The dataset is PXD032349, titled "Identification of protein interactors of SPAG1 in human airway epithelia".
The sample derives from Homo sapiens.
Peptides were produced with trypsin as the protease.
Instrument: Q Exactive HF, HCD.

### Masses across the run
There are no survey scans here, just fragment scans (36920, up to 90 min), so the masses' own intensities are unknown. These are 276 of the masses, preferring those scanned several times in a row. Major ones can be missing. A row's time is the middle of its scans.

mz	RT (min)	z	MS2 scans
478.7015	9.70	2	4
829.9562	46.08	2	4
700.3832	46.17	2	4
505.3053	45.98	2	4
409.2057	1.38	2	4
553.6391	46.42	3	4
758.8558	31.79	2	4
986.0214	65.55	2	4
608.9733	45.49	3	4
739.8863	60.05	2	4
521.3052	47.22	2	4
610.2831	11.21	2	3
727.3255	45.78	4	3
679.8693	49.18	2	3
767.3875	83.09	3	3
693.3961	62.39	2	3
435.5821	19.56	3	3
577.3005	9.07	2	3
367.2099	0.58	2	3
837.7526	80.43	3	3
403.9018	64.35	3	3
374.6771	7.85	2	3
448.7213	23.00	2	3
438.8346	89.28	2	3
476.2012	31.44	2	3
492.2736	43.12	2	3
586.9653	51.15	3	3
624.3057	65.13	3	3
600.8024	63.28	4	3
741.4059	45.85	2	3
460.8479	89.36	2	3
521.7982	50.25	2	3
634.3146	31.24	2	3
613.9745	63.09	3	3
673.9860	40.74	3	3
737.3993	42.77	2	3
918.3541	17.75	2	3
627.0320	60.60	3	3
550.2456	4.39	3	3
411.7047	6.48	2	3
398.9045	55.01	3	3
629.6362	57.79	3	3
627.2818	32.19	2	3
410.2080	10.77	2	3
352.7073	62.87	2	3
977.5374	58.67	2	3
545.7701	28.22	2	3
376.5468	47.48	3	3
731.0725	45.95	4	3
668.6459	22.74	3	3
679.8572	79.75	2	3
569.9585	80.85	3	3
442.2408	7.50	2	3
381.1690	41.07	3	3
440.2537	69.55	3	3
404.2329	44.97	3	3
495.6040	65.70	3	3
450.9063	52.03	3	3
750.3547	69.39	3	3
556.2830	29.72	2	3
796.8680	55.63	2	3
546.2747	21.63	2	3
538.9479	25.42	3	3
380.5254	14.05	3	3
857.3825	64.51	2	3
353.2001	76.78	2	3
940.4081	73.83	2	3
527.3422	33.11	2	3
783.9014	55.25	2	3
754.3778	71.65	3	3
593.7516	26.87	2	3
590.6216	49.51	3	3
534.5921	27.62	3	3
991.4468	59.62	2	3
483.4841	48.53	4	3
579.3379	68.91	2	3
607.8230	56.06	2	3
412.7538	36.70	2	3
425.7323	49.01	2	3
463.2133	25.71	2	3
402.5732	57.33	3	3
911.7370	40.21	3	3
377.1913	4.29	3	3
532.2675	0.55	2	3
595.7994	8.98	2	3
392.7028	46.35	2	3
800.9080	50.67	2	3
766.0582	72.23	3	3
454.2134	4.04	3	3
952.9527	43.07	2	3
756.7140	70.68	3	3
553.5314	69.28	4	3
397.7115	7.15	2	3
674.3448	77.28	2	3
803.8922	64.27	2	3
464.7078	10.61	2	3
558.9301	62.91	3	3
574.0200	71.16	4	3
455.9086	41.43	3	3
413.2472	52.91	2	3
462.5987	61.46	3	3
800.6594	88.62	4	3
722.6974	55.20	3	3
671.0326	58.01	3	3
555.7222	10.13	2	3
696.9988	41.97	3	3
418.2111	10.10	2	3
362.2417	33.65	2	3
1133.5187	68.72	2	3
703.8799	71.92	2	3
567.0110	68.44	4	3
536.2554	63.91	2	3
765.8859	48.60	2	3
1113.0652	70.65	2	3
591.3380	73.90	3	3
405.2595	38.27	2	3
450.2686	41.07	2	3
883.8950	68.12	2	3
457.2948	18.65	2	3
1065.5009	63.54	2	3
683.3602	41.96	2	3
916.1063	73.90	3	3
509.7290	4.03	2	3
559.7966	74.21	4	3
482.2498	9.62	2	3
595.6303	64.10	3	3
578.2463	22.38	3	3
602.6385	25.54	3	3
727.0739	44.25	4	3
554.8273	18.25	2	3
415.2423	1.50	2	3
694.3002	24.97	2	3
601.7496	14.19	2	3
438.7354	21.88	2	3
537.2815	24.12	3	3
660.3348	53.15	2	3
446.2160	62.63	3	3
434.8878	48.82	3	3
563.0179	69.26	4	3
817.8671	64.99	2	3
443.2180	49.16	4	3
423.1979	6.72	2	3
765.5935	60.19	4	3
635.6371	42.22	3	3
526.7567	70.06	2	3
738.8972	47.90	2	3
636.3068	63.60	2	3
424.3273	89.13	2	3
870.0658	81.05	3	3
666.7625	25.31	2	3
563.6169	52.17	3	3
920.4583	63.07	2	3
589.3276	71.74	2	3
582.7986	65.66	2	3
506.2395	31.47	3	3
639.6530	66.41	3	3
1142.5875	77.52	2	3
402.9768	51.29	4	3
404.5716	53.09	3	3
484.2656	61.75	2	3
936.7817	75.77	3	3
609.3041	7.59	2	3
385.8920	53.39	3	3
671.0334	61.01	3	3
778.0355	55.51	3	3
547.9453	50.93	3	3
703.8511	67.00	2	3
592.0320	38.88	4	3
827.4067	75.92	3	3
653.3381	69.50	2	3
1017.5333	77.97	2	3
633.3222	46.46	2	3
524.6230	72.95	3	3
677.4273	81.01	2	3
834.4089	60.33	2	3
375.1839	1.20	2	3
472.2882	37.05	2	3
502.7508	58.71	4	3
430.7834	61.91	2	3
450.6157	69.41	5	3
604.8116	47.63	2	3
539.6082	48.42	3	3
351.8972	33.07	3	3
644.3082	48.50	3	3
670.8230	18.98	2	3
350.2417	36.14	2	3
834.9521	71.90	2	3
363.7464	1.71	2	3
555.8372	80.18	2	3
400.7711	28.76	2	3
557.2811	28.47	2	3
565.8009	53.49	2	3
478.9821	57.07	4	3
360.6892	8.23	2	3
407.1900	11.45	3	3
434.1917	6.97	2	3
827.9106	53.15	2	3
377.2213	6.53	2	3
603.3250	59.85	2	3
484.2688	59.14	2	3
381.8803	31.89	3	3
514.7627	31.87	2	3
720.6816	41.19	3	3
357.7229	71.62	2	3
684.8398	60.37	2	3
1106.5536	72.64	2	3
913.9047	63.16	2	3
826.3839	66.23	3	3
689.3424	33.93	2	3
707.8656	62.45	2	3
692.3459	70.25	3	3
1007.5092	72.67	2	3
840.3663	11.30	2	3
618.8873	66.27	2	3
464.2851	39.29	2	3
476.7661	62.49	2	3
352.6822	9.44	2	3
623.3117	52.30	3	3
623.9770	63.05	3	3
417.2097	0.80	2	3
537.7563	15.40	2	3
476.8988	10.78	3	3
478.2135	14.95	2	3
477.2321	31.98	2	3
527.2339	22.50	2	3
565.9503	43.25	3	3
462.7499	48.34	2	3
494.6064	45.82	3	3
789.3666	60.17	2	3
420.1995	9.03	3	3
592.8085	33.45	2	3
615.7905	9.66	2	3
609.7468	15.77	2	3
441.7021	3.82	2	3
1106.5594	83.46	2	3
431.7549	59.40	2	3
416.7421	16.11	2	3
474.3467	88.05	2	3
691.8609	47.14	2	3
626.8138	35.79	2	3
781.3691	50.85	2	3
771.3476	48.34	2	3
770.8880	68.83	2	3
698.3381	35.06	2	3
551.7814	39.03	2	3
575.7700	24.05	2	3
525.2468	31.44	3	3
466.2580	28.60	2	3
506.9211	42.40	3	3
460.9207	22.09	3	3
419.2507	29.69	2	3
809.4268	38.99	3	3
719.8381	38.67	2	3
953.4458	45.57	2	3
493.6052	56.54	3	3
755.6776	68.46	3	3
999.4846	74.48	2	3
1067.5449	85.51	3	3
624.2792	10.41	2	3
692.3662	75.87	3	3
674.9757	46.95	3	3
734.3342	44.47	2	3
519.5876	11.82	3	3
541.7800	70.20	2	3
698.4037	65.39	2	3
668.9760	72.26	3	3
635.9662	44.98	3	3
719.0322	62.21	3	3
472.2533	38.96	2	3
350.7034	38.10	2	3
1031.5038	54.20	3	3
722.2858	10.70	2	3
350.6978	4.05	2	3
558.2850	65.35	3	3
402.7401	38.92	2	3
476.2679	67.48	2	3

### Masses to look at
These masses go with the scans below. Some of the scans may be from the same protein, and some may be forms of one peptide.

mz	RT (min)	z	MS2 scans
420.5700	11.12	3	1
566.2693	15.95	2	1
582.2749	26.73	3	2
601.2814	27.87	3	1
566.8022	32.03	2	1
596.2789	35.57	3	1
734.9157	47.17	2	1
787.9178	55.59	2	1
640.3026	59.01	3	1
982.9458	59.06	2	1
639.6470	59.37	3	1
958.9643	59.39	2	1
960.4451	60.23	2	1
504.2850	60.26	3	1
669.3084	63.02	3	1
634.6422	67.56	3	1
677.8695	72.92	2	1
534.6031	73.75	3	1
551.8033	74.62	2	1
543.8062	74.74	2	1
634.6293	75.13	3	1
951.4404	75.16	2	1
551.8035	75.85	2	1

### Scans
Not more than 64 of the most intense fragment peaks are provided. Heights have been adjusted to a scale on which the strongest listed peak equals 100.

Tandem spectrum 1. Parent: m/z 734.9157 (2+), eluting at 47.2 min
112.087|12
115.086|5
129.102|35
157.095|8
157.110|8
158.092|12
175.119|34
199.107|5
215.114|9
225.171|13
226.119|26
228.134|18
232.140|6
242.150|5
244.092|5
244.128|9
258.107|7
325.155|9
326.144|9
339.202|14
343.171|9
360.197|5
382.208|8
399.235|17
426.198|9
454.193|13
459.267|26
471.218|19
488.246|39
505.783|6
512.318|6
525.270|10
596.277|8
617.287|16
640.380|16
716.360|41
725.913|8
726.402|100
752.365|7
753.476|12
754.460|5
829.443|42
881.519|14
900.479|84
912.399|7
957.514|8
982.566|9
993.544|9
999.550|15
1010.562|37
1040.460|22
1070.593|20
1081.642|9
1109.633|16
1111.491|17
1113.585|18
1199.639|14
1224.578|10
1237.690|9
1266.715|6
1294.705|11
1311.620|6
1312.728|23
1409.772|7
Ranked matches:
- RLELQLQEVQGR 0.99
From: Myosin-14 (MYH14, Q7Z406)
What each peak is: 175.12 -> y(1); 232.14 -> y(2); 360.20 -> y(3); 459.27 -> y(4); 716.36 -> y(6); 829.44 -> y(7); 957.51 -> y(8); 1070.59 -> y(9); 1199.64 -> y(10); 1312.73 -> y(11); 399.24 -> b(3); 512.32 -> b(4); 640.38 -> b(5); 881.52 -> b(7); 1010.56 -> b(8); 505.78 -> b(8)^2+; 1109.63 -> b(9); 1237.69 -> b(10); 1294.71 -> b(11); 157.11 -> y(1)-H2O; 158.09 -> y(1)-NH3; 215.11 -> y(2)-NH3; 343.17 -> y(3)-NH3; 382.21 -> b(3)-NH3; 993.54 -> b(8)-NH3; 982.57 -> a(8); 1081.64 -> a(9); 1266.72 -> a(11); 725.91 -> precursor-H2O^2+; 726.40 -> precursor-NH3^2+; 242.15 -> LQ internal; 258.11 -> QE internal; 112.09 -> imm(R-NH3)
Looks chimeric with: VGAENVAIVEPSER (2+), giving 157.10 -> b(2); 228.13 -> b(3); 471.22 -> b(5); 488.25 -> y(4); 617.29 -> y(5); 900.48 -> y(8); 999.55 -> y(9); 1113.59 -> y(10)

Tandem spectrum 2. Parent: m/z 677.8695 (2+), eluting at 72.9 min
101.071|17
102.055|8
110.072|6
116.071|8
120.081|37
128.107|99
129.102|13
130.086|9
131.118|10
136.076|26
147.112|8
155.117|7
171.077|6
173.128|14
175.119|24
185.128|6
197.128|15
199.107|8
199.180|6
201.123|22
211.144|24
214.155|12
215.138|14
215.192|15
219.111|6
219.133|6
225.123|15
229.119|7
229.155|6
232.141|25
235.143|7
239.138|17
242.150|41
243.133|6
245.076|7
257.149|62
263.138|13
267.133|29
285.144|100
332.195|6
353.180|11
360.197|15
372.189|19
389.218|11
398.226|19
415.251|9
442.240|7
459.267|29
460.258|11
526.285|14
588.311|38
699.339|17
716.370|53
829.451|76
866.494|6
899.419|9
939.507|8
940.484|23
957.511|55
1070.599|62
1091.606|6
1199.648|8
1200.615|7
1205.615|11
Relative to scan 1, the neutral mass is about 114.09 Da lighter. Shared peaks include that scan's y(2), y(3), y(4), y(6), y(7), y(8), y(9) and y(10). Shifted by that mass: scan 1's b(3) to 285.14 (b(2) here), b(4) to 398.23 (b(3) here), b(5) to 526.29 (b(4) here).
Ranked matches:
- [Acetyl]-LELQLQEVQGR 0.85
- something unlisted 0.15
From: Myosin-14 (MYH14, Q7Z406)
What each peak is: 175.12 -> y(1); 232.14 -> y(2); 360.20 -> y(3); 459.27 -> y(4); 588.31 -> y(5); 716.37 -> y(6); 829.45 -> y(7); 957.51 -> y(8); 1070.60 -> y(9); 1199.65 -> y(10); 285.14 -> b(2); 398.23 -> b(3); 526.29 -> b(4); 442.24 -> y(4)-NH3; 699.34 -> y(6)-NH3; 939.51 -> y(8)-H2O; 940.48 -> y(8)-NH3; 267.13 -> b(2)-H2O; 128.11 -> a(1); 257.15 -> a(2); 201.12 -> EV-CO internal; 214.16 -> LQ-CO internal; 215.14 -> EL-CO internal; 225.12 -> EL-H2O internal; 229.12 -> EV internal; 242.15 -> LQ internal; 243.13 -> EL internal; 101.07 -> imm(Q); 102.06 -> imm(E)

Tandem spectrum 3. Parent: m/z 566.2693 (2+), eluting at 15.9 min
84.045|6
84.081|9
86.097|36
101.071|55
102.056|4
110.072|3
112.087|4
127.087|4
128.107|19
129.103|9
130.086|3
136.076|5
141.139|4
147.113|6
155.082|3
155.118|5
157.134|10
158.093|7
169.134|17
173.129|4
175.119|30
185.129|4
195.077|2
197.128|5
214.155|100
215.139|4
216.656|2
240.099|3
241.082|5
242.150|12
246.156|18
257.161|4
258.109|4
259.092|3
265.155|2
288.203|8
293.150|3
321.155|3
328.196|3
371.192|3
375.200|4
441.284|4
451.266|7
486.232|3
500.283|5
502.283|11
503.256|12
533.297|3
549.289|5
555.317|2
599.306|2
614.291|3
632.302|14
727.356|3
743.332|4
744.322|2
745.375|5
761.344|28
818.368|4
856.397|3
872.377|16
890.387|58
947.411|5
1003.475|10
Ranked matches:
- [Carbamidomethyl]-ALEEEQEAR 0.85
- something unlisted 0.15
From: Myosin-14 (MYH14, Q7Z406)
What each peak is: 175.12 -> y(1); 246.16 -> y(2); 375.20 -> y(3); 503.26 -> y(4); 632.30 -> y(5); 761.34 -> y(6); 890.39 -> y(7); 1003.48 -> y(8); 242.15 -> b(2); 371.19 -> b(3); 158.09 -> y(1)-NH3; 486.23 -> y(4)-NH3; 614.29 -> y(5)-H2O; 743.33 -> y(6)-H2O; 744.32 -> y(6)-NH3; 872.38 -> y(7)-H2O; 101.07 -> a(1); 214.16 -> a(2); 240.10 -> EQ-H2O internal; 241.08 -> EE-H2O internal; 258.11 -> EQ internal; 259.09 -> EE internal; 84.05 -> imm(E-H2O); 86.10 -> imm(L/I); 102.06 -> imm(E); 112.09 -> imm(R-NH3)

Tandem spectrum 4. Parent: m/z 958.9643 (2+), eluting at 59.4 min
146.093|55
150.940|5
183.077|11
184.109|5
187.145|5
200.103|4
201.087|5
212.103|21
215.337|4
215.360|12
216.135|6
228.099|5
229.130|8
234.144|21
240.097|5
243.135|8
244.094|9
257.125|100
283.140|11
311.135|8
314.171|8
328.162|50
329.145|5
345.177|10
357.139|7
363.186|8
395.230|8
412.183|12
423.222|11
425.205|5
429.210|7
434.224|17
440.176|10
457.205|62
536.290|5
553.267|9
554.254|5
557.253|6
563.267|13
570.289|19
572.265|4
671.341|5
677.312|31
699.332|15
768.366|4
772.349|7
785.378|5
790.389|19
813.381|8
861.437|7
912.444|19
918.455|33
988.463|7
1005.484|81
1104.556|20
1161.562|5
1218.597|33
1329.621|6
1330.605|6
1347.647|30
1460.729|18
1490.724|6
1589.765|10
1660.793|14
Ranked matches:
- [Carbamidomethyl]-AQAELENVSGALNEAESK 0.65
- something unlisted 0.35
From: Myosin-14 (MYH14, Q7Z406), if the peptide is right
What each peak is: 234.14 -> y(2); 363.19 -> y(3); 434.22 -> y(4); 563.27 -> y(5); 677.31 -> y(6); 790.39 -> y(7); 861.44 -> y(8); 918.46 -> y(9); 1005.48 -> y(10); 1104.56 -> y(11); 1218.60 -> y(12); 1347.65 -> y(13); 1460.73 -> y(14); 1589.77 -> y(15); 1660.79 -> y(16); 257.13 -> b(2); 328.16 -> b(3); 457.21 -> b(4); 570.29 -> b(5); 699.33 -> b(6); 813.38 -> b(7); 912.44 -> b(8); 216.14 -> y(2)-H2O; 345.18 -> y(3)-H2O; 988.46 -> y(10)-NH3; 1329.62 -> y(13)-H2O; 1330.61 -> y(13)-NH3; 240.10 -> b(2)-NH3; 311.14 -> b(3)-NH3; 440.18 -> b(4)-NH3; 553.27 -> b(5)-NH3; 229.13 -> a(2); 429.21 -> a(4); 671.34 -> a(6); 785.38 -> a(7); 183.08 -> AE-H2O internal; 200.10 -> QA internal; 201.09 -> AE internal; 243.14 -> EL internal; 244.09 -> EN internal; 314.17 -> AEL internal; 329.15 -> QAE internal

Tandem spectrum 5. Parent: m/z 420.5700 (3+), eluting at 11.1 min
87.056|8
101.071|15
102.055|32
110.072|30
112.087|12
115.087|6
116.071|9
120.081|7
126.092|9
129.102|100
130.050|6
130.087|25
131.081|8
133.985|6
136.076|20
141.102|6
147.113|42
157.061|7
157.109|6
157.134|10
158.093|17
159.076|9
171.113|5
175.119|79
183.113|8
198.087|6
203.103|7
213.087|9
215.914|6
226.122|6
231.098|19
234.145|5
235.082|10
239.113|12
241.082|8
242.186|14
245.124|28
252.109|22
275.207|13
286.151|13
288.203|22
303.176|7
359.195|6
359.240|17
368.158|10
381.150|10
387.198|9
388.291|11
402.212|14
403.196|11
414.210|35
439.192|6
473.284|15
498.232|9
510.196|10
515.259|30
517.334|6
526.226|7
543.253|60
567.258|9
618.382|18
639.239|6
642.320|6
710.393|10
Ranked matches:
- REQEVTELKK 0.99
From: Myosin-14 (MYH14, Q7Z406)
What each peak is: 147.11 -> y(1); 275.21 -> y(2); 388.29 -> y(3); 517.33 -> y(4); 618.38 -> y(5); 286.15 -> b(2); 414.21 -> b(3); 543.25 -> b(4); 642.32 -> b(5); 129.10 -> y(1)-H2O; 130.09 -> y(1)-NH3; 526.23 -> b(4)-NH3; 515.26 -> a(4); 101.07 -> imm(Q); 102.06 -> imm(E); 112.09 -> imm(R-NH3)
Looks chimeric with: NHEEEM[Oxidation]NALR (3+), giving 175.12 -> y(1); 252.11 -> b(2); 288.20 -> y(2); 359.24 -> y(3); 381.15 -> b(3); 473.28 -> y(4); 510.20 -> b(4); 639.24 -> b(5)

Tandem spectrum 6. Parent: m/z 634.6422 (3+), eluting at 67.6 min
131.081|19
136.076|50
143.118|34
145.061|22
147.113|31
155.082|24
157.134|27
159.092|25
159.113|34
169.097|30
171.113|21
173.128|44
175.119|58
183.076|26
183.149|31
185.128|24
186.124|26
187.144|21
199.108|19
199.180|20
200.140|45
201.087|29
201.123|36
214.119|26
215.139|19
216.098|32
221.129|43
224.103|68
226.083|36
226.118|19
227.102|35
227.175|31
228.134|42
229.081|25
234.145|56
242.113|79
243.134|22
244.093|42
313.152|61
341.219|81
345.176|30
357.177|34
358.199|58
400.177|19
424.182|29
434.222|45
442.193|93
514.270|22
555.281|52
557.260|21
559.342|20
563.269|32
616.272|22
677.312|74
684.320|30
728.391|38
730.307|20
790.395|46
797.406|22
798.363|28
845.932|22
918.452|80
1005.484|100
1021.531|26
Ranked matches:
- [Acetyl]-AQAELENVSGALNEAESK 0.90
From: Myosin-14 (MYH14, Q7Z406)
What each peak is: 147.11 -> y(1); 234.15 -> y(2); 434.22 -> y(4); 563.27 -> y(5); 677.31 -> y(6); 790.40 -> y(7); 918.45 -> y(9); 1005.48 -> y(10); 242.11 -> b(2); 313.15 -> b(3); 442.19 -> b(4); 555.28 -> b(5); 684.32 -> b(6); 798.36 -> b(7); 345.18 -> y(3)-H2O; 224.10 -> b(2)-H2O; 424.18 -> b(4)-H2O; 214.12 -> a(2); 145.06 -> SG internal; 157.13 -> AL-CO internal; 183.08 -> AE-H2O internal; 185.13 -> AL internal; 200.14 -> LN-CO internal; 201.09 -> AE internal; 215.14 -> EL-CO internal; 216.10 -> SGA internal; 226.08 -> EN-H2O internal; 228.13 -> LN internal; 243.13 -> EL internal; 244.09 -> EN internal; 357.18 -> LEN internal

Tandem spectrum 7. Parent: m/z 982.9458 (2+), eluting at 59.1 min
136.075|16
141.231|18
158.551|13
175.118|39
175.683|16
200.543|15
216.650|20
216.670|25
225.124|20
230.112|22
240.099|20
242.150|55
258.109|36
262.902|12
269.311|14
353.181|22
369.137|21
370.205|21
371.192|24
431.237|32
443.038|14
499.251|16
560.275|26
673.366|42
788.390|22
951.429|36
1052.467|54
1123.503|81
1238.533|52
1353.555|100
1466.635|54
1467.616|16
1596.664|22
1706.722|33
Ranked matches:
- LQQELDDATM[Dioxidation]DLEQQR 0.90
From: Myosin-14 (MYH14, Q7Z406)
What each peak is: 175.12 -> y(1); 431.24 -> y(3); 560.28 -> y(4); 673.37 -> y(5); 788.39 -> y(6); 951.43 -> y(7); 1052.47 -> y(8); 1123.50 -> y(9); 1238.53 -> y(10); 1353.56 -> y(11); 1466.64 -> y(12); 242.15 -> b(2); 370.21 -> b(3); 499.25 -> b(4); 1706.72 -> y(14)-NH3; 225.12 -> b(2)-NH3; 353.18 -> b(3)-NH3; 230.11 -> QE-CO internal; 240.10 -> QE-H2O internal; 258.11 -> QE internal; 371.19 -> QEL internal

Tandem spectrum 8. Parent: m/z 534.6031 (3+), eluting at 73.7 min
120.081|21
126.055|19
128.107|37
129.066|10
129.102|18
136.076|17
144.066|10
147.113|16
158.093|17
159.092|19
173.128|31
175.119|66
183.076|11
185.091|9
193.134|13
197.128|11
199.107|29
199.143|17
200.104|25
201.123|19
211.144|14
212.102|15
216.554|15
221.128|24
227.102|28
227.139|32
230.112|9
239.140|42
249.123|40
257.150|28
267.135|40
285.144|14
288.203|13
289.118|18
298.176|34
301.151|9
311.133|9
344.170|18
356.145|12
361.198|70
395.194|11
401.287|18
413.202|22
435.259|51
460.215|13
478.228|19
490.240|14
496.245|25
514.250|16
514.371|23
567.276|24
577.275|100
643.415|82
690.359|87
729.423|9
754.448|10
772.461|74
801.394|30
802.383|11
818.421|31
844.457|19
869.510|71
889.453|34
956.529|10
Ranked matches:
- [Acetyl]-ELQTAQAQLSEWR 0.80
- something unlisted 0.20
From: Myosin-14 (MYH14, Q7Z406), if the peptide is right
What each peak is: 175.12 -> y(1); 361.20 -> y(2); 490.24 -> y(3); 577.28 -> y(4); 690.36 -> y(5); 818.42 -> y(6); 889.45 -> y(7); 285.14 -> b(2); 413.20 -> b(3); 514.25 -> b(4); 158.09 -> y(1)-NH3; 344.17 -> y(2)-NH3; 801.39 -> y(6)-NH3; 267.14 -> b(2)-H2O; 395.19 -> b(3)-H2O; 496.25 -> b(4)-H2O; 567.28 -> b(5)-H2O; 144.07 -> a(1); 257.15 -> a(2); 301.15 -> QTA internal; 159.09 -> imm(W)

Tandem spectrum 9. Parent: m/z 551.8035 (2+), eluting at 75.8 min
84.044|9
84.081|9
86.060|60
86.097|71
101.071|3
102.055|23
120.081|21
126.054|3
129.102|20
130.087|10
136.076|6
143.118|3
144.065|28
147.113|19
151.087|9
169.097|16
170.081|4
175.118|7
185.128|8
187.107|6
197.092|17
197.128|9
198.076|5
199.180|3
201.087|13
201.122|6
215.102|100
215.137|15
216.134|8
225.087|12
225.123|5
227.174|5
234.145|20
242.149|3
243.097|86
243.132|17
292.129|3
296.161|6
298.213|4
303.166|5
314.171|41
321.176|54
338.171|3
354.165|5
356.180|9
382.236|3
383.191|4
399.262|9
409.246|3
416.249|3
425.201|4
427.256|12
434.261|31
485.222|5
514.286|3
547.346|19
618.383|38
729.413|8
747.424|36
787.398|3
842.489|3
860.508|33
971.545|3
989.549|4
Ranked matches:
- [Acetyl]-AELEALLSSK 0.80
- something unlisted 0.20
From: Myosin-14 (MYH14, Q7Z406), if the peptide is right
What each peak is: 147.11 -> y(1); 234.15 -> y(2); 321.18 -> y(3); 434.26 -> y(4); 547.35 -> y(5); 618.38 -> y(6); 747.42 -> y(7); 860.51 -> y(8); 989.55 -> y(9); 243.10 -> b(2); 356.18 -> b(3); 485.22 -> b(4); 129.10 -> y(1)-H2O; 130.09 -> y(1)-NH3; 216.13 -> y(2)-H2O; 303.17 -> y(3)-H2O; 416.25 -> y(4)-H2O; 729.41 -> y(7)-H2O; 842.49 -> y(8)-H2O; 971.55 -> y(9)-H2O; 225.09 -> b(2)-H2O; 338.17 -> b(3)-H2O; 86.06 -> a(1); 215.10 -> a(2); 185.13 -> AL internal; 199.18 -> LL-CO internal; 201.09 -> EA internal; 201.12 -> LS internal; 215.14 -> EL-CO internal; 225.12 -> EL-H2O internal; 227.17 -> LL internal; 243.13 -> EL internal; 296.16 -> LEA-H2O internal; 298.21 -> ALL internal; 314.17 -> LEA internal; 427.26 -> LEAL internal; 84.04 -> imm(E-H2O); 84.08 -> imm(K-NH3); 86.10 -> imm(L/I); 102.06 -> imm(E)

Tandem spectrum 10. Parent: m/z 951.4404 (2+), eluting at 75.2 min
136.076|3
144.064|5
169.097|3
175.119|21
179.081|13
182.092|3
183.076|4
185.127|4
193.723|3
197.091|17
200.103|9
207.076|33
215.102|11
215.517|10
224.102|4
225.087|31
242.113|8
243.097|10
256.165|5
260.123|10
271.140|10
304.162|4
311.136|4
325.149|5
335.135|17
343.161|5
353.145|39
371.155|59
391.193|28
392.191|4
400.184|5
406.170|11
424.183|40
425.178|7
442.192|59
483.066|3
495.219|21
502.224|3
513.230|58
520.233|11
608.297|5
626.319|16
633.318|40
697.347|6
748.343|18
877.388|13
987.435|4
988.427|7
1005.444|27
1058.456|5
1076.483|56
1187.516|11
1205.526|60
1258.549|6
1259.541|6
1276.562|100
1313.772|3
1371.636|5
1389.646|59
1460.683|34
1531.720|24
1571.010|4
Ranked matches:
- [Acetyl]-EAQAALAEAQEDLESER 0.80
- something unlisted 0.20
From: Myosin-14 (MYH14, Q7Z406), if the peptide is right
What each peak is: 175.12 -> y(1); 304.16 -> y(2); 391.19 -> y(3); 520.23 -> y(4); 633.32 -> y(5); 748.34 -> y(6); 877.39 -> y(7); 1005.44 -> y(8); 1076.48 -> y(9); 1205.53 -> y(10); 1276.56 -> y(11); 1389.65 -> y(12); 1460.68 -> y(13); 1531.72 -> y(14); 243.10 -> b(2); 371.16 -> b(3); 442.19 -> b(4); 513.23 -> b(5); 626.32 -> b(6); 697.35 -> b(7); 502.22 -> y(4)-H2O; 987.44 -> y(8)-H2O; 988.43 -> y(8)-NH3; 1187.52 -> y(10)-H2O; 1258.55 -> y(11)-H2O; 1259.54 -> y(11)-NH3; 1371.64 -> y(12)-H2O; 225.09 -> b(2)-H2O; 353.15 -> b(3)-H2O; 424.18 -> b(4)-H2O; 495.22 -> b(5)-H2O; 608.30 -> b(6)-H2O; 144.06 -> a(1); 215.10 -> a(2); 343.16 -> a(3); 185.13 -> AL internal; 200.10 -> AQ internal; 256.17 -> AAL internal; 271.14 -> AQA internal; 400.18 -> AEAQ internal

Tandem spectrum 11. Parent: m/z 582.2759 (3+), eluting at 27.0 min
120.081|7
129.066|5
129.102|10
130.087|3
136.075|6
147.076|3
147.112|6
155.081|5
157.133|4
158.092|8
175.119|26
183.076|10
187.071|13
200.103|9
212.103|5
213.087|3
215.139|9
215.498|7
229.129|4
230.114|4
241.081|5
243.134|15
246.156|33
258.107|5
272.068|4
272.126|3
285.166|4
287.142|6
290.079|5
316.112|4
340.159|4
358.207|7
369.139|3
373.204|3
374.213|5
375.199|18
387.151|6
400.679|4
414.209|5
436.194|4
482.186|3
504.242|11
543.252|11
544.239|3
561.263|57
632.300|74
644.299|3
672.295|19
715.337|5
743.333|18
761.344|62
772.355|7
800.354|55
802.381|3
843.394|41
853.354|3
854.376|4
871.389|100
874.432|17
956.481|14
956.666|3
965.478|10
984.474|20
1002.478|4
Ranked matches:
- RQEEEAGALEAGEEAR 0.99
From: Myosin-14 (MYH14, Q7Z406)
What each peak is: 175.12 -> y(1); 246.16 -> y(2); 375.20 -> y(3); 504.24 -> y(4); 561.26 -> y(5); 632.30 -> y(6); 761.34 -> y(7); 874.43 -> y(8); 1002.48 -> y(10); 285.17 -> b(2); 414.21 -> b(3); 543.25 -> b(4); 672.30 -> b(5); 743.33 -> b(6); 800.35 -> b(7); 400.68 -> b(7)^2+; 871.39 -> b(8); 436.19 -> b(8)^2+; 984.47 -> b(9); 158.09 -> y(1)-NH3; 229.13 -> y(2)-NH3; 544.24 -> y(5)-NH3; 644.30 -> a(5); 715.34 -> a(6); 772.36 -> a(7); 843.39 -> a(8); 956.48 -> a(9); 129.07 -> AG internal; 187.07 -> GE internal; 200.10 -> AGA internal; 215.14 -> LE-CO internal; 230.11 -> QE-CO internal; 243.13 -> LE internal; 258.11 -> QE internal; 316.11 -> GEE internal; 369.14 -> QEE-H2O internal; 387.15 -> QEE internal

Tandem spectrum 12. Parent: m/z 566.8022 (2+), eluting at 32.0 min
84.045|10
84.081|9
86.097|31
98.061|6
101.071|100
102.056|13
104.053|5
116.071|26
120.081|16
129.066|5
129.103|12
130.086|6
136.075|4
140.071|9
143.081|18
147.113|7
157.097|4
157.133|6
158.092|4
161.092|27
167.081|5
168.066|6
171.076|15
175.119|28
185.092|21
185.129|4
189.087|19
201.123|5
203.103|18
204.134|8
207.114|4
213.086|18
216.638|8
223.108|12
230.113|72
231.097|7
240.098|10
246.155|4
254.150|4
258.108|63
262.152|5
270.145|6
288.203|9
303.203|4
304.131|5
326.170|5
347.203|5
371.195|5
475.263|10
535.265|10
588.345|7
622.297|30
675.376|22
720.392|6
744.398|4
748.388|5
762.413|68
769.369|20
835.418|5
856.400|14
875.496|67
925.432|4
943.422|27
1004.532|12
Ranked matches:
- [Carbamidomethyl]-AELSSLQTAR 0.75
- AE[Carbamidomethyl]LSSLQTAR 0.10
- something unlisted 0.15
The fragments leave the site open.
From: Myosin-14 (MYH14, Q7Z406)
What each peak is under the best match: 175.12 -> y(1); 246.16 -> y(2); 347.20 -> y(3); 475.26 -> y(4); 588.35 -> y(5); 675.38 -> y(6); 762.41 -> y(7); 875.50 -> y(8); 1004.53 -> y(9); 129.07 -> b(1); 258.11 -> b(2); 371.20 -> b(3); 158.09 -> y(1)-NH3; 744.40 -> y(7)-H2O; 240.10 -> b(2)-H2O; 769.37 -> b(7)-NH3; 101.07 -> a(1); 230.11 -> a(2); 201.12 -> LS internal; 84.05 -> imm(E-H2O); 86.10 -> imm(L/I); 102.06 -> imm(E)

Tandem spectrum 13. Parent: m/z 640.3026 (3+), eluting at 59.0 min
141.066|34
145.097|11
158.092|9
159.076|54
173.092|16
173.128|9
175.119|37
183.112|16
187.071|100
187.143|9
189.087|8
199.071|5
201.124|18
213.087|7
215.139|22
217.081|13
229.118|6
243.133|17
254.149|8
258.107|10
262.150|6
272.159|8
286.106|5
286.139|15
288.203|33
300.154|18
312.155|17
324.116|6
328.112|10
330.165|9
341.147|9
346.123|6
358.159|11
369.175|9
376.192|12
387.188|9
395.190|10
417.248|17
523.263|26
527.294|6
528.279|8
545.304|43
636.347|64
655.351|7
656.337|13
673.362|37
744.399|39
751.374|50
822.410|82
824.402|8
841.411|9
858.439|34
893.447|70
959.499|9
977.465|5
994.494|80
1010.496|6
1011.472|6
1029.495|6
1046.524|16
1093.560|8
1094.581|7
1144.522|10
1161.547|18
Ranked matches:
- GELEDTLDSTNAQQELR 0.99
From: Myosin-14 (MYH14, Q7Z406)
What each peak is: 175.12 -> y(1); 288.20 -> y(2); 417.25 -> y(3); 545.30 -> y(4); 673.36 -> y(5); 744.40 -> y(6); 858.44 -> y(7); 1046.52 -> y(9); 1161.55 -> y(10); 187.07 -> b(2); 300.15 -> b(3); 158.09 -> y(1)-NH3; 527.29 -> y(4)-H2O; 528.28 -> y(4)-NH3; 655.35 -> y(5)-H2O; 656.34 -> y(5)-NH3; 841.41 -> y(7)-NH3; 1029.50 -> y(9)-NH3; 1144.52 -> y(10)-NH3; 159.08 -> a(2); 272.16 -> a(3); 187.14 -> TL-CO internal; 189.09 -> ST internal; 199.07 -> DT-H2O internal; 201.12 -> LD-CO internal; 215.14 -> TL internal; 217.08 -> DT internal; 229.12 -> LD internal; 243.13 -> EL internal; 258.11 -> QE internal; 312.16 -> DTL-H2O internal; 328.11 -> EDT-H2O internal; 330.17 -> DTL internal; 346.12 -> EDT internal; 358.16 -> LED internal
Looks chimeric with: GEVTAADLFNSR (2+), giving 262.15 -> y(2); 286.14 -> b(3); 376.19 -> y(3); 387.19 -> b(4); 523.26 -> y(4); 636.35 -> y(5); 751.37 -> y(6); 822.41 -> y(7); 893.45 -> y(8); 994.49 -> y(9); 1093.56 -> y(10)

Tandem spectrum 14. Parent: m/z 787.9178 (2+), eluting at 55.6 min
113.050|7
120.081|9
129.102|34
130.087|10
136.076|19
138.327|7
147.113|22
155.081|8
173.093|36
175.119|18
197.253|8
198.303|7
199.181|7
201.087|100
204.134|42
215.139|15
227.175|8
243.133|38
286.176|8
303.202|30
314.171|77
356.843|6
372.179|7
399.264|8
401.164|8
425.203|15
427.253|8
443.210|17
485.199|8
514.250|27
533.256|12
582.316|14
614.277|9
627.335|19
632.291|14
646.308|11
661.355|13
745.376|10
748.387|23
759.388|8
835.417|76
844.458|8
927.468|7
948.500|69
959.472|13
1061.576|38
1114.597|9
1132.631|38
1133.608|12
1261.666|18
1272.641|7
Ranked matches:
- AELEALLSSKDDVGK 0.99
From: Myosin-14 (MYH14, Q7Z406)
What each peak is: 147.11 -> y(1); 204.13 -> y(2); 303.20 -> y(3); 533.26 -> y(5); 661.36 -> y(6); 748.39 -> y(7); 835.42 -> y(8); 948.50 -> y(9); 1061.58 -> y(10); 1132.63 -> y(11); 1261.67 -> y(12); 201.09 -> b(2); 314.17 -> b(3); 443.21 -> b(4); 514.25 -> b(5); 627.34 -> b(6); 1272.64 -> b(12); 129.10 -> y(1)-H2O; 130.09 -> y(1)-NH3; 425.20 -> b(4)-H2O; 173.09 -> a(2); 286.18 -> a(3); 199.18 -> LL-CO internal; 215.14 -> EL-CO internal; 227.18 -> LL internal; 243.13 -> EL internal; 372.18 -> ELE internal; 427.25 -> LEAL internal

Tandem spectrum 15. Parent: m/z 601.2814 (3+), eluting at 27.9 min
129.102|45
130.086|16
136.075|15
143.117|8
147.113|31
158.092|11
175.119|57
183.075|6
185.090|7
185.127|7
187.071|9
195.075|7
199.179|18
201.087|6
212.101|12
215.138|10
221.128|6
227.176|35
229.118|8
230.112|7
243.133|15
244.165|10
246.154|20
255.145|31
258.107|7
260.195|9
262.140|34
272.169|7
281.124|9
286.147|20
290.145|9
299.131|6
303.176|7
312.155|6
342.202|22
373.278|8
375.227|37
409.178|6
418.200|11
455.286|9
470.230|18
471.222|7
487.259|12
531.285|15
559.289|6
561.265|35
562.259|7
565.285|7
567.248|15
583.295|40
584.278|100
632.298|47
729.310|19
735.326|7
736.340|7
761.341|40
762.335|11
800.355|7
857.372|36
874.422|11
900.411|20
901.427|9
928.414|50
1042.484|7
Ranked matches:
- [Carbamidomethyl]-RQEEEAGALEAGEEAR 0.25
- RQE[Carbamidomethyl]EEAGALEAGEEAR 0.25
- RQEEE[Carbamidomethyl]AGALEAGEEAR 0.10
- RQEE[Carbamidomethyl]EAGALEAGEEAR 0.10
- something unlisted 0.30
The fragments leave the site open.
From: Myosin-14 (MYH14, Q7Z406), if the peptide is right
What each peak is under the best match: 175.12 -> y(1); 246.15 -> y(2); 561.27 -> y(5); 632.30 -> y(6); 761.34 -> y(7); 874.42 -> y(8); 471.22 -> b(3); 729.31 -> b(5); 800.36 -> b(6); 857.37 -> b(7); 928.41 -> b(8); 158.09 -> y(1)-NH3; 900.41 -> a(8); 258.11 -> EAG internal

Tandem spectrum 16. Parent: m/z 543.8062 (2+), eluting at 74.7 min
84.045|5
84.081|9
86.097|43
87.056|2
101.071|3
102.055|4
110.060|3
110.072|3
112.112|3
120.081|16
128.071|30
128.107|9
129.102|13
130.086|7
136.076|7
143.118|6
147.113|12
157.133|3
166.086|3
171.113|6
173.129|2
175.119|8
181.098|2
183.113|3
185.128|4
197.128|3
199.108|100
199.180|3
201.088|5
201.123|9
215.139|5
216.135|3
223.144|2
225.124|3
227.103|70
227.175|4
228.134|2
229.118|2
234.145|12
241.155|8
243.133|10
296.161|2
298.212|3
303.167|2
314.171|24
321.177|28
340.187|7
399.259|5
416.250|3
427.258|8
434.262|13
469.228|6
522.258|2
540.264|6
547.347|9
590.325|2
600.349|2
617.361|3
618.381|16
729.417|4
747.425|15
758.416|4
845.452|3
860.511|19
Ranked matches:
- [Delta:H(2)C(2)]-AELEALLSSK 0.85
- something unlisted 0.15
From: Myosin-14 (MYH14, Q7Z406)
What each peak is: 147.11 -> y(1); 234.15 -> y(2); 321.18 -> y(3); 434.26 -> y(4); 547.35 -> y(5); 618.38 -> y(6); 747.43 -> y(7); 860.51 -> y(8); 227.10 -> b(2); 340.19 -> b(3); 469.23 -> b(4); 540.26 -> b(5); 129.10 -> y(1)-H2O; 130.09 -> y(1)-NH3; 216.14 -> y(2)-H2O; 303.17 -> y(3)-H2O; 416.25 -> y(4)-H2O; 729.42 -> y(7)-H2O; 522.26 -> b(5)-H2O; 199.11 -> a(2); 157.13 -> AL-CO internal; 173.13 -> LS-CO internal; 183.11 -> LS-H2O internal; 185.13 -> AL internal; 199.18 -> LL-CO internal; 201.09 -> EA internal; 201.12 -> LS internal; 215.14 -> EL-CO internal; 225.12 -> EL-H2O internal; 227.18 -> LL internal; 243.13 -> EL internal; 296.16 -> LEA-H2O internal; 298.21 -> ALL internal; 314.17 -> LEA internal; 427.26 -> LEAL internal; 84.05 -> imm(E-H2O); 84.08 -> imm(K-NH3); 86.10 -> imm(L/I); 102.06 -> imm(E)

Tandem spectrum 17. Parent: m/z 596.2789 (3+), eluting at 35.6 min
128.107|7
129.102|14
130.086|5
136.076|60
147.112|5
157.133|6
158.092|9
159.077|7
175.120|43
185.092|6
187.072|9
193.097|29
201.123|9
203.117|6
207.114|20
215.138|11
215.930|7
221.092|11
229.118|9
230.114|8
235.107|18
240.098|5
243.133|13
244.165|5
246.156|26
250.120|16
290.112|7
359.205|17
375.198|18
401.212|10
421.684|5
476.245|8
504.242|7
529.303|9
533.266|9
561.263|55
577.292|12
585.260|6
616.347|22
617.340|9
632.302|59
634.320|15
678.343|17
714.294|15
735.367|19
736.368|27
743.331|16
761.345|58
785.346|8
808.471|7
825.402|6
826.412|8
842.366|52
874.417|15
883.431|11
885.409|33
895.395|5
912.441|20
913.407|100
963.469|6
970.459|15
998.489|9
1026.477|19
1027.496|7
Relative to scan 11, the neutral mass is about 42.01 Da heavier. Shared peaks include scan 11's y(1), y(2), y(3), y(4), y(5), y(6), y(7) and y(8). Moved by the same mass, divided by the ion's charge: scan 11's b(4) to 585.26, b(5) to 714.29, b(6) to 785.35, b(7) to 842.37, b(7)^2+ to 421.68.
Ranked matches:
- [Acetyl]-RQEEEAGALEAGEEAR 0.75
- something unlisted 0.25
From: Myosin-14 (MYH14, Q7Z406), if the peptide is right
What each peak is: 175.12 -> y(1); 246.16 -> y(2); 375.20 -> y(3); 504.24 -> y(4); 561.26 -> y(5); 632.30 -> y(6); 761.35 -> y(7); 874.42 -> y(8); 585.26 -> b(4); 714.29 -> b(5); 785.35 -> b(6); 842.37 -> b(7); 421.68 -> b(7)^2+; 913.41 -> b(8); 1026.48 -> b(9); 158.09 -> y(1)-NH3; 743.33 -> y(7)-H2O; 895.40 -> b(8)-H2O; 885.41 -> a(8); 998.49 -> a(9); 159.08 -> GE-CO internal; 187.07 -> GE internal; 215.14 -> LE-CO internal; 243.13 -> LE internal

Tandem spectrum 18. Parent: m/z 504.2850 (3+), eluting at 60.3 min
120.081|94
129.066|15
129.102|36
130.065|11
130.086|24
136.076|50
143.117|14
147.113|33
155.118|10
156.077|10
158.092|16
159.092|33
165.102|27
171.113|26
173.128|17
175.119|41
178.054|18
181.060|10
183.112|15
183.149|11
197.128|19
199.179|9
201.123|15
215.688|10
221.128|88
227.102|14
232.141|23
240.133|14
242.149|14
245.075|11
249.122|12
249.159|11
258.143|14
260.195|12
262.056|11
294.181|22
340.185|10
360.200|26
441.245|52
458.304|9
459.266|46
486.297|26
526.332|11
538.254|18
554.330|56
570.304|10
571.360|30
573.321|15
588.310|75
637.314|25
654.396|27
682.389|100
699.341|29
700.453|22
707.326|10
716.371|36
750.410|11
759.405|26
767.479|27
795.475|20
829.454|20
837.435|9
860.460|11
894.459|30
Relative to scan 1, the neutral mass is about 42.02 Da heavier. The peaks in common include that scan's y(1), y(2), y(3), y(4), y(6) and y(7). Shifted by that mass: scan 1's b(3) to 441.25, b(4) to 554.33, b(5) to 682.39.
Ranked matches:
- [Acetyl]-RLELQLQEVQGR 0.85
- something unlisted 0.15
From: Myosin-14 (MYH14, Q7Z406)
What each peak is: 175.12 -> y(1); 232.14 -> y(2); 360.20 -> y(3); 459.27 -> y(4); 588.31 -> y(5); 716.37 -> y(6); 829.45 -> y(7); 441.25 -> b(3); 221.13 -> b(3)^2+; 554.33 -> b(4); 682.39 -> b(5); 795.48 -> b(6); 158.09 -> y(1)-NH3; 570.30 -> y(5)-H2O; 699.34 -> y(6)-NH3; 526.33 -> a(4); 654.40 -> a(5); 767.48 -> a(6)

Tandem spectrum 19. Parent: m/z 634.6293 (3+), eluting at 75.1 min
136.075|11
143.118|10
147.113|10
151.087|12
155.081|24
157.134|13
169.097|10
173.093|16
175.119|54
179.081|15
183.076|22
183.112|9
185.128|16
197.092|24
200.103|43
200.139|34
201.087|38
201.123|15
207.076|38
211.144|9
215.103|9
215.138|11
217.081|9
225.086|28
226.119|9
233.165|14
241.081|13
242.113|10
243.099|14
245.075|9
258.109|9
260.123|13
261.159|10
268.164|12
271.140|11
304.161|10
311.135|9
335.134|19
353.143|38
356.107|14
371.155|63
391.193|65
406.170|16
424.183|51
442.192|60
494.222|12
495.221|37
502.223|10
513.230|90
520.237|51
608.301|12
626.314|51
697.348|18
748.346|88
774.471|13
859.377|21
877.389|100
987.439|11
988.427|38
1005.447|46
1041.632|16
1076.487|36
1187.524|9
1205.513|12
Ranked matches:
- [Acetyl]-EAQAALAEAQEDLESER 0.75
- something unlisted 0.25
From: Myosin-14 (MYH14, Q7Z406), if the peptide is right
What each peak is: 175.12 -> y(1); 304.16 -> y(2); 391.19 -> y(3); 520.24 -> y(4); 748.35 -> y(6); 877.39 -> y(7); 1005.45 -> y(8); 1076.49 -> y(9); 1205.51 -> y(10); 243.10 -> b(2); 371.16 -> b(3); 442.19 -> b(4); 513.23 -> b(5); 626.31 -> b(6); 697.35 -> b(7); 502.22 -> y(4)-H2O; 859.38 -> y(7)-H2O; 987.44 -> y(8)-H2O; 988.43 -> y(8)-NH3; 494.22 -> y(8)-H2O^2+; 1187.52 -> y(10)-H2O; 225.09 -> b(2)-H2O; 353.14 -> b(3)-H2O; 424.18 -> b(4)-H2O; 495.22 -> b(5)-H2O; 608.30 -> b(6)-H2O; 215.10 -> a(2); 157.13 -> AL-CO internal; 173.09 -> AE-CO internal; 183.08 -> AE-H2O internal; 185.13 -> AL internal; 200.10 -> AQ internal; 201.09 -> AE internal; 217.08 -> ES internal; 245.08 -> ED internal; 258.11 -> QE internal; 271.14 -> AQA internal

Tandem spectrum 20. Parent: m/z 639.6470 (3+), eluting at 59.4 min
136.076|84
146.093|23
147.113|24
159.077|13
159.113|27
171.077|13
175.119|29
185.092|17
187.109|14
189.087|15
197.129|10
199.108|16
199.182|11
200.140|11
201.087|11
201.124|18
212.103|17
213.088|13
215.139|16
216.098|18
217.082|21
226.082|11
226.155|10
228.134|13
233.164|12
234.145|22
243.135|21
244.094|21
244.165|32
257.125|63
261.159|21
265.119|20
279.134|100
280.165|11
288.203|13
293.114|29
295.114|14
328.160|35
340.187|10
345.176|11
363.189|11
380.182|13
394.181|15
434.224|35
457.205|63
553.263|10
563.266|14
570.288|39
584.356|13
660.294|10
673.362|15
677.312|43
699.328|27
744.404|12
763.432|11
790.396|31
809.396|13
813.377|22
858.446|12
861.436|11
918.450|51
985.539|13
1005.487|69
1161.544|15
Ranked matches: no reliable match

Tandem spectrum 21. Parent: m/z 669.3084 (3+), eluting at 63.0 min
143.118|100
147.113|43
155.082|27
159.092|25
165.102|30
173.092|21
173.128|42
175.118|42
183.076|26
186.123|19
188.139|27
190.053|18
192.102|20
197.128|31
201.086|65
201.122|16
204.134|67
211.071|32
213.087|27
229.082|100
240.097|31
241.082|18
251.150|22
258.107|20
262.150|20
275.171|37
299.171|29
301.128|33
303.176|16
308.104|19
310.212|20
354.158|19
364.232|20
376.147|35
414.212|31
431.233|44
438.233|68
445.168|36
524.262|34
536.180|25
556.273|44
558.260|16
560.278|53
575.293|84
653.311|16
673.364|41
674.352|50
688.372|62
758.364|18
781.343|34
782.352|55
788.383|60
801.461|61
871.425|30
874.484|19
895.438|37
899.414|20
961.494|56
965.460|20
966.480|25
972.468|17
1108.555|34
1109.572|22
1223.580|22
Relative to scan 7, this peptide measures about 41.03 Da heavier. The peaks in common include that scan's y(1), y(3), y(4), y(5) and y(6).
Ranked matches:
- [Carbamidomethyl]-LQQELDDATM[Oxidation]DLEQQR 0.70
- something unlisted 0.30
From: Myosin-14 (MYH14, Q7Z406), if the peptide is right
What each peak is: 175.12 -> y(1); 303.18 -> y(2); 431.23 -> y(3); 560.28 -> y(4); 673.36 -> y(5); 788.38 -> y(6); 299.17 -> b(2); 556.27 -> b(4); 899.41 -> b(7); 414.21 -> y(3)-NH3; 871.43 -> y(7)-CH4SO; 972.47 -> y(8)-CH4SO; 781.34 -> y(13)-H2O^2+; 143.12 -> a(1)

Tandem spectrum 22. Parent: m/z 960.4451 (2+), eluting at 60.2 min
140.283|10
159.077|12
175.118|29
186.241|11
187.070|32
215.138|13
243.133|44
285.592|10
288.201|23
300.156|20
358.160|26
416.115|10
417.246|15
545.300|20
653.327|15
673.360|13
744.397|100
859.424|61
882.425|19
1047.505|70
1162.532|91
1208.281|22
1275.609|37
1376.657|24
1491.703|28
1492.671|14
Relative to scan 13, this peptide measures about 0.99 Da heavier. The peaks in common include scan 13's b(2), b(3), y(1), y(2), y(3), y(4), y(5) and y(6). Shifted by that mass: scan 13's y(7) to 859.42, y(9) to 1047.51, y(10) to 1162.53.
Ranked matches:
- GELEDTLDSTN[Deamidated]AQQELR 0.99
From: Myosin-14 (MYH14, Q7Z406)
What each peak is: 175.12 -> y(1); 288.20 -> y(2); 417.25 -> y(3); 545.30 -> y(4); 673.36 -> y(5); 744.40 -> y(6); 859.42 -> y(7); 1047.51 -> y(9); 1162.53 -> y(10); 1275.61 -> y(11); 1376.66 -> y(12); 1491.70 -> y(13); 187.07 -> b(2); 300.16 -> b(3); 159.08 -> a(2); 215.14 -> TL internal; 243.13 -> EL internal; 358.16 -> LED internal

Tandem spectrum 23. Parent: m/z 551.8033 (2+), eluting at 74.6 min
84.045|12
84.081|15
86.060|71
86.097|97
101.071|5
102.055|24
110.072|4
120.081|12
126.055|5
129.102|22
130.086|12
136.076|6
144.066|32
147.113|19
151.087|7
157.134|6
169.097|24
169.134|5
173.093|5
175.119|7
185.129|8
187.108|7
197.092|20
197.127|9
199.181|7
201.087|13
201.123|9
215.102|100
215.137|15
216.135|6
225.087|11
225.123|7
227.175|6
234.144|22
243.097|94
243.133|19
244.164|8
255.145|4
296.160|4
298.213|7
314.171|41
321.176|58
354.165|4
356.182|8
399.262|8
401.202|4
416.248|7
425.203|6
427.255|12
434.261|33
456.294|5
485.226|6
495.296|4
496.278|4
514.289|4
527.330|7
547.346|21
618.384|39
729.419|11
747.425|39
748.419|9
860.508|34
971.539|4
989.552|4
Against scan 16, the neutral mass is about 15.99 Da heavier. Recurring here: that scan's y(1), y(2), y(3), y(4), y(5), y(6), y(7) and y(8). Moved by the same mass: scan 16's b(2) to 243.10, b(3) to 356.18, b(4) to 485.23.
Ranked matches:
- [Acetyl]-AELEALLSSK 0.85
- something unlisted 0.15
From: Myosin-14 (MYH14, Q7Z406)
What each peak is: 147.11 -> y(1); 234.14 -> y(2); 321.18 -> y(3); 434.26 -> y(4); 547.35 -> y(5); 618.38 -> y(6); 747.43 -> y(7); 860.51 -> y(8); 989.55 -> y(9); 243.10 -> b(2); 356.18 -> b(3); 485.23 -> b(4); 129.10 -> y(1)-H2O; 130.09 -> y(1)-NH3; 216.14 -> y(2)-H2O; 416.25 -> y(4)-H2O; 729.42 -> y(7)-H2O; 971.54 -> y(9)-H2O; 225.09 -> b(2)-H2O; 86.06 -> a(1); 215.10 -> a(2); 157.13 -> AL-CO internal; 173.09 -> EA-CO internal; 185.13 -> AL internal; 199.18 -> LL-CO internal; 201.09 -> EA internal; 201.12 -> LS internal; 215.14 -> EL-CO internal; 225.12 -> EL-H2O internal; 227.18 -> LL internal; 243.13 -> EL internal; 296.16 -> LEA-H2O internal; 298.21 -> ALL internal; 314.17 -> LEA internal; 427.26 -> LEAL internal; 84.05 -> imm(E-H2O); 84.08 -> imm(K-NH3); 86.10 -> imm(L/I); 102.06 -> imm(E)

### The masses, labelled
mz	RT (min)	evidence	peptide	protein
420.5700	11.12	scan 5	REQEVTELKK	MYH14
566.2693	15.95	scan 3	[Carbamidomethyl]-ALEEEQEAR	MYH14
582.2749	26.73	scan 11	RQEEEAGALEAGEEAR	MYH14
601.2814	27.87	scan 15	[Carbamidomethyl]-RQEEEAGALEAGEEAR (only a guess)	MYH14, if the peptide is right
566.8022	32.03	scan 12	[Carbamidomethyl]-AELSSLQTAR (site uncertain)	MYH14
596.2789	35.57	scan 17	[Acetyl]-RQEEEAGALEAGEEAR (uncertain)	MYH14, if the peptide is right
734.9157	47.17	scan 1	RLELQLQEVQGR	MYH14
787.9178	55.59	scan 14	AELEALLSSKDDVGK	MYH14
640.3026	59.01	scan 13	GELEDTLDSTNAQQELR	MYH14
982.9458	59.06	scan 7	LQQELDDATM[Dioxidation]DLEQQR	MYH14
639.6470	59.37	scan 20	unknown	-
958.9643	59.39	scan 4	[Carbamidomethyl]-AQAELENVSGALNEAESK (uncertain)	MYH14, if the peptide is right
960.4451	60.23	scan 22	GELEDTLDSTN[Deamidated]AQQELR	MYH14
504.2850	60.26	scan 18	[Acetyl]-RLELQLQEVQGR	MYH14
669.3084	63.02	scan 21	[Carbamidomethyl]-LQQELDDATM[Oxidation]DLEQQR (uncertain)	MYH14, if the peptide is right
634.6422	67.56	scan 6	[Acetyl]-AQAELENVSGALNEAESK	MYH14
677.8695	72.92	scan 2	[Acetyl]-LELQLQEVQGR	MYH14
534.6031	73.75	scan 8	[Acetyl]-ELQTAQAQLSEWR (uncertain)	MYH14, if the peptide is right
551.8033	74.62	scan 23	[Acetyl]-AELEALLSSK	MYH14
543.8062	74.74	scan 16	[Delta:H(2)C(2)]-AELEALLSSK	MYH14
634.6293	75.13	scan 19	[Acetyl]-EAQAALAEAQEDLESER (uncertain)	MYH14, if the peptide is right
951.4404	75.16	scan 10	[Acetyl]-EAQAALAEAQEDLESER (uncertain)	MYH14, if the peptide is right
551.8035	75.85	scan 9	[Acetyl]-AELEALLSSK (uncertain)	MYH14, if the peptide is right

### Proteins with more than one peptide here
- Scans 1, 2, 3, 5, 6, 7, 11, 12, 13, 14, 16, 18, 22 and 23: 11 peptides of Myosin-14 (MYH14, Q7Z406). These scans cover residues 1170-1186, 1189-1198, 1255-1264, 1273-1284, 1302-1319, 1396-1411, 1442-1457, 1508-1516 and 1528-1542 of its 1995 residues. Scans 4, 8, 9, 10, 15, 17, 19 and 21 may belong here too.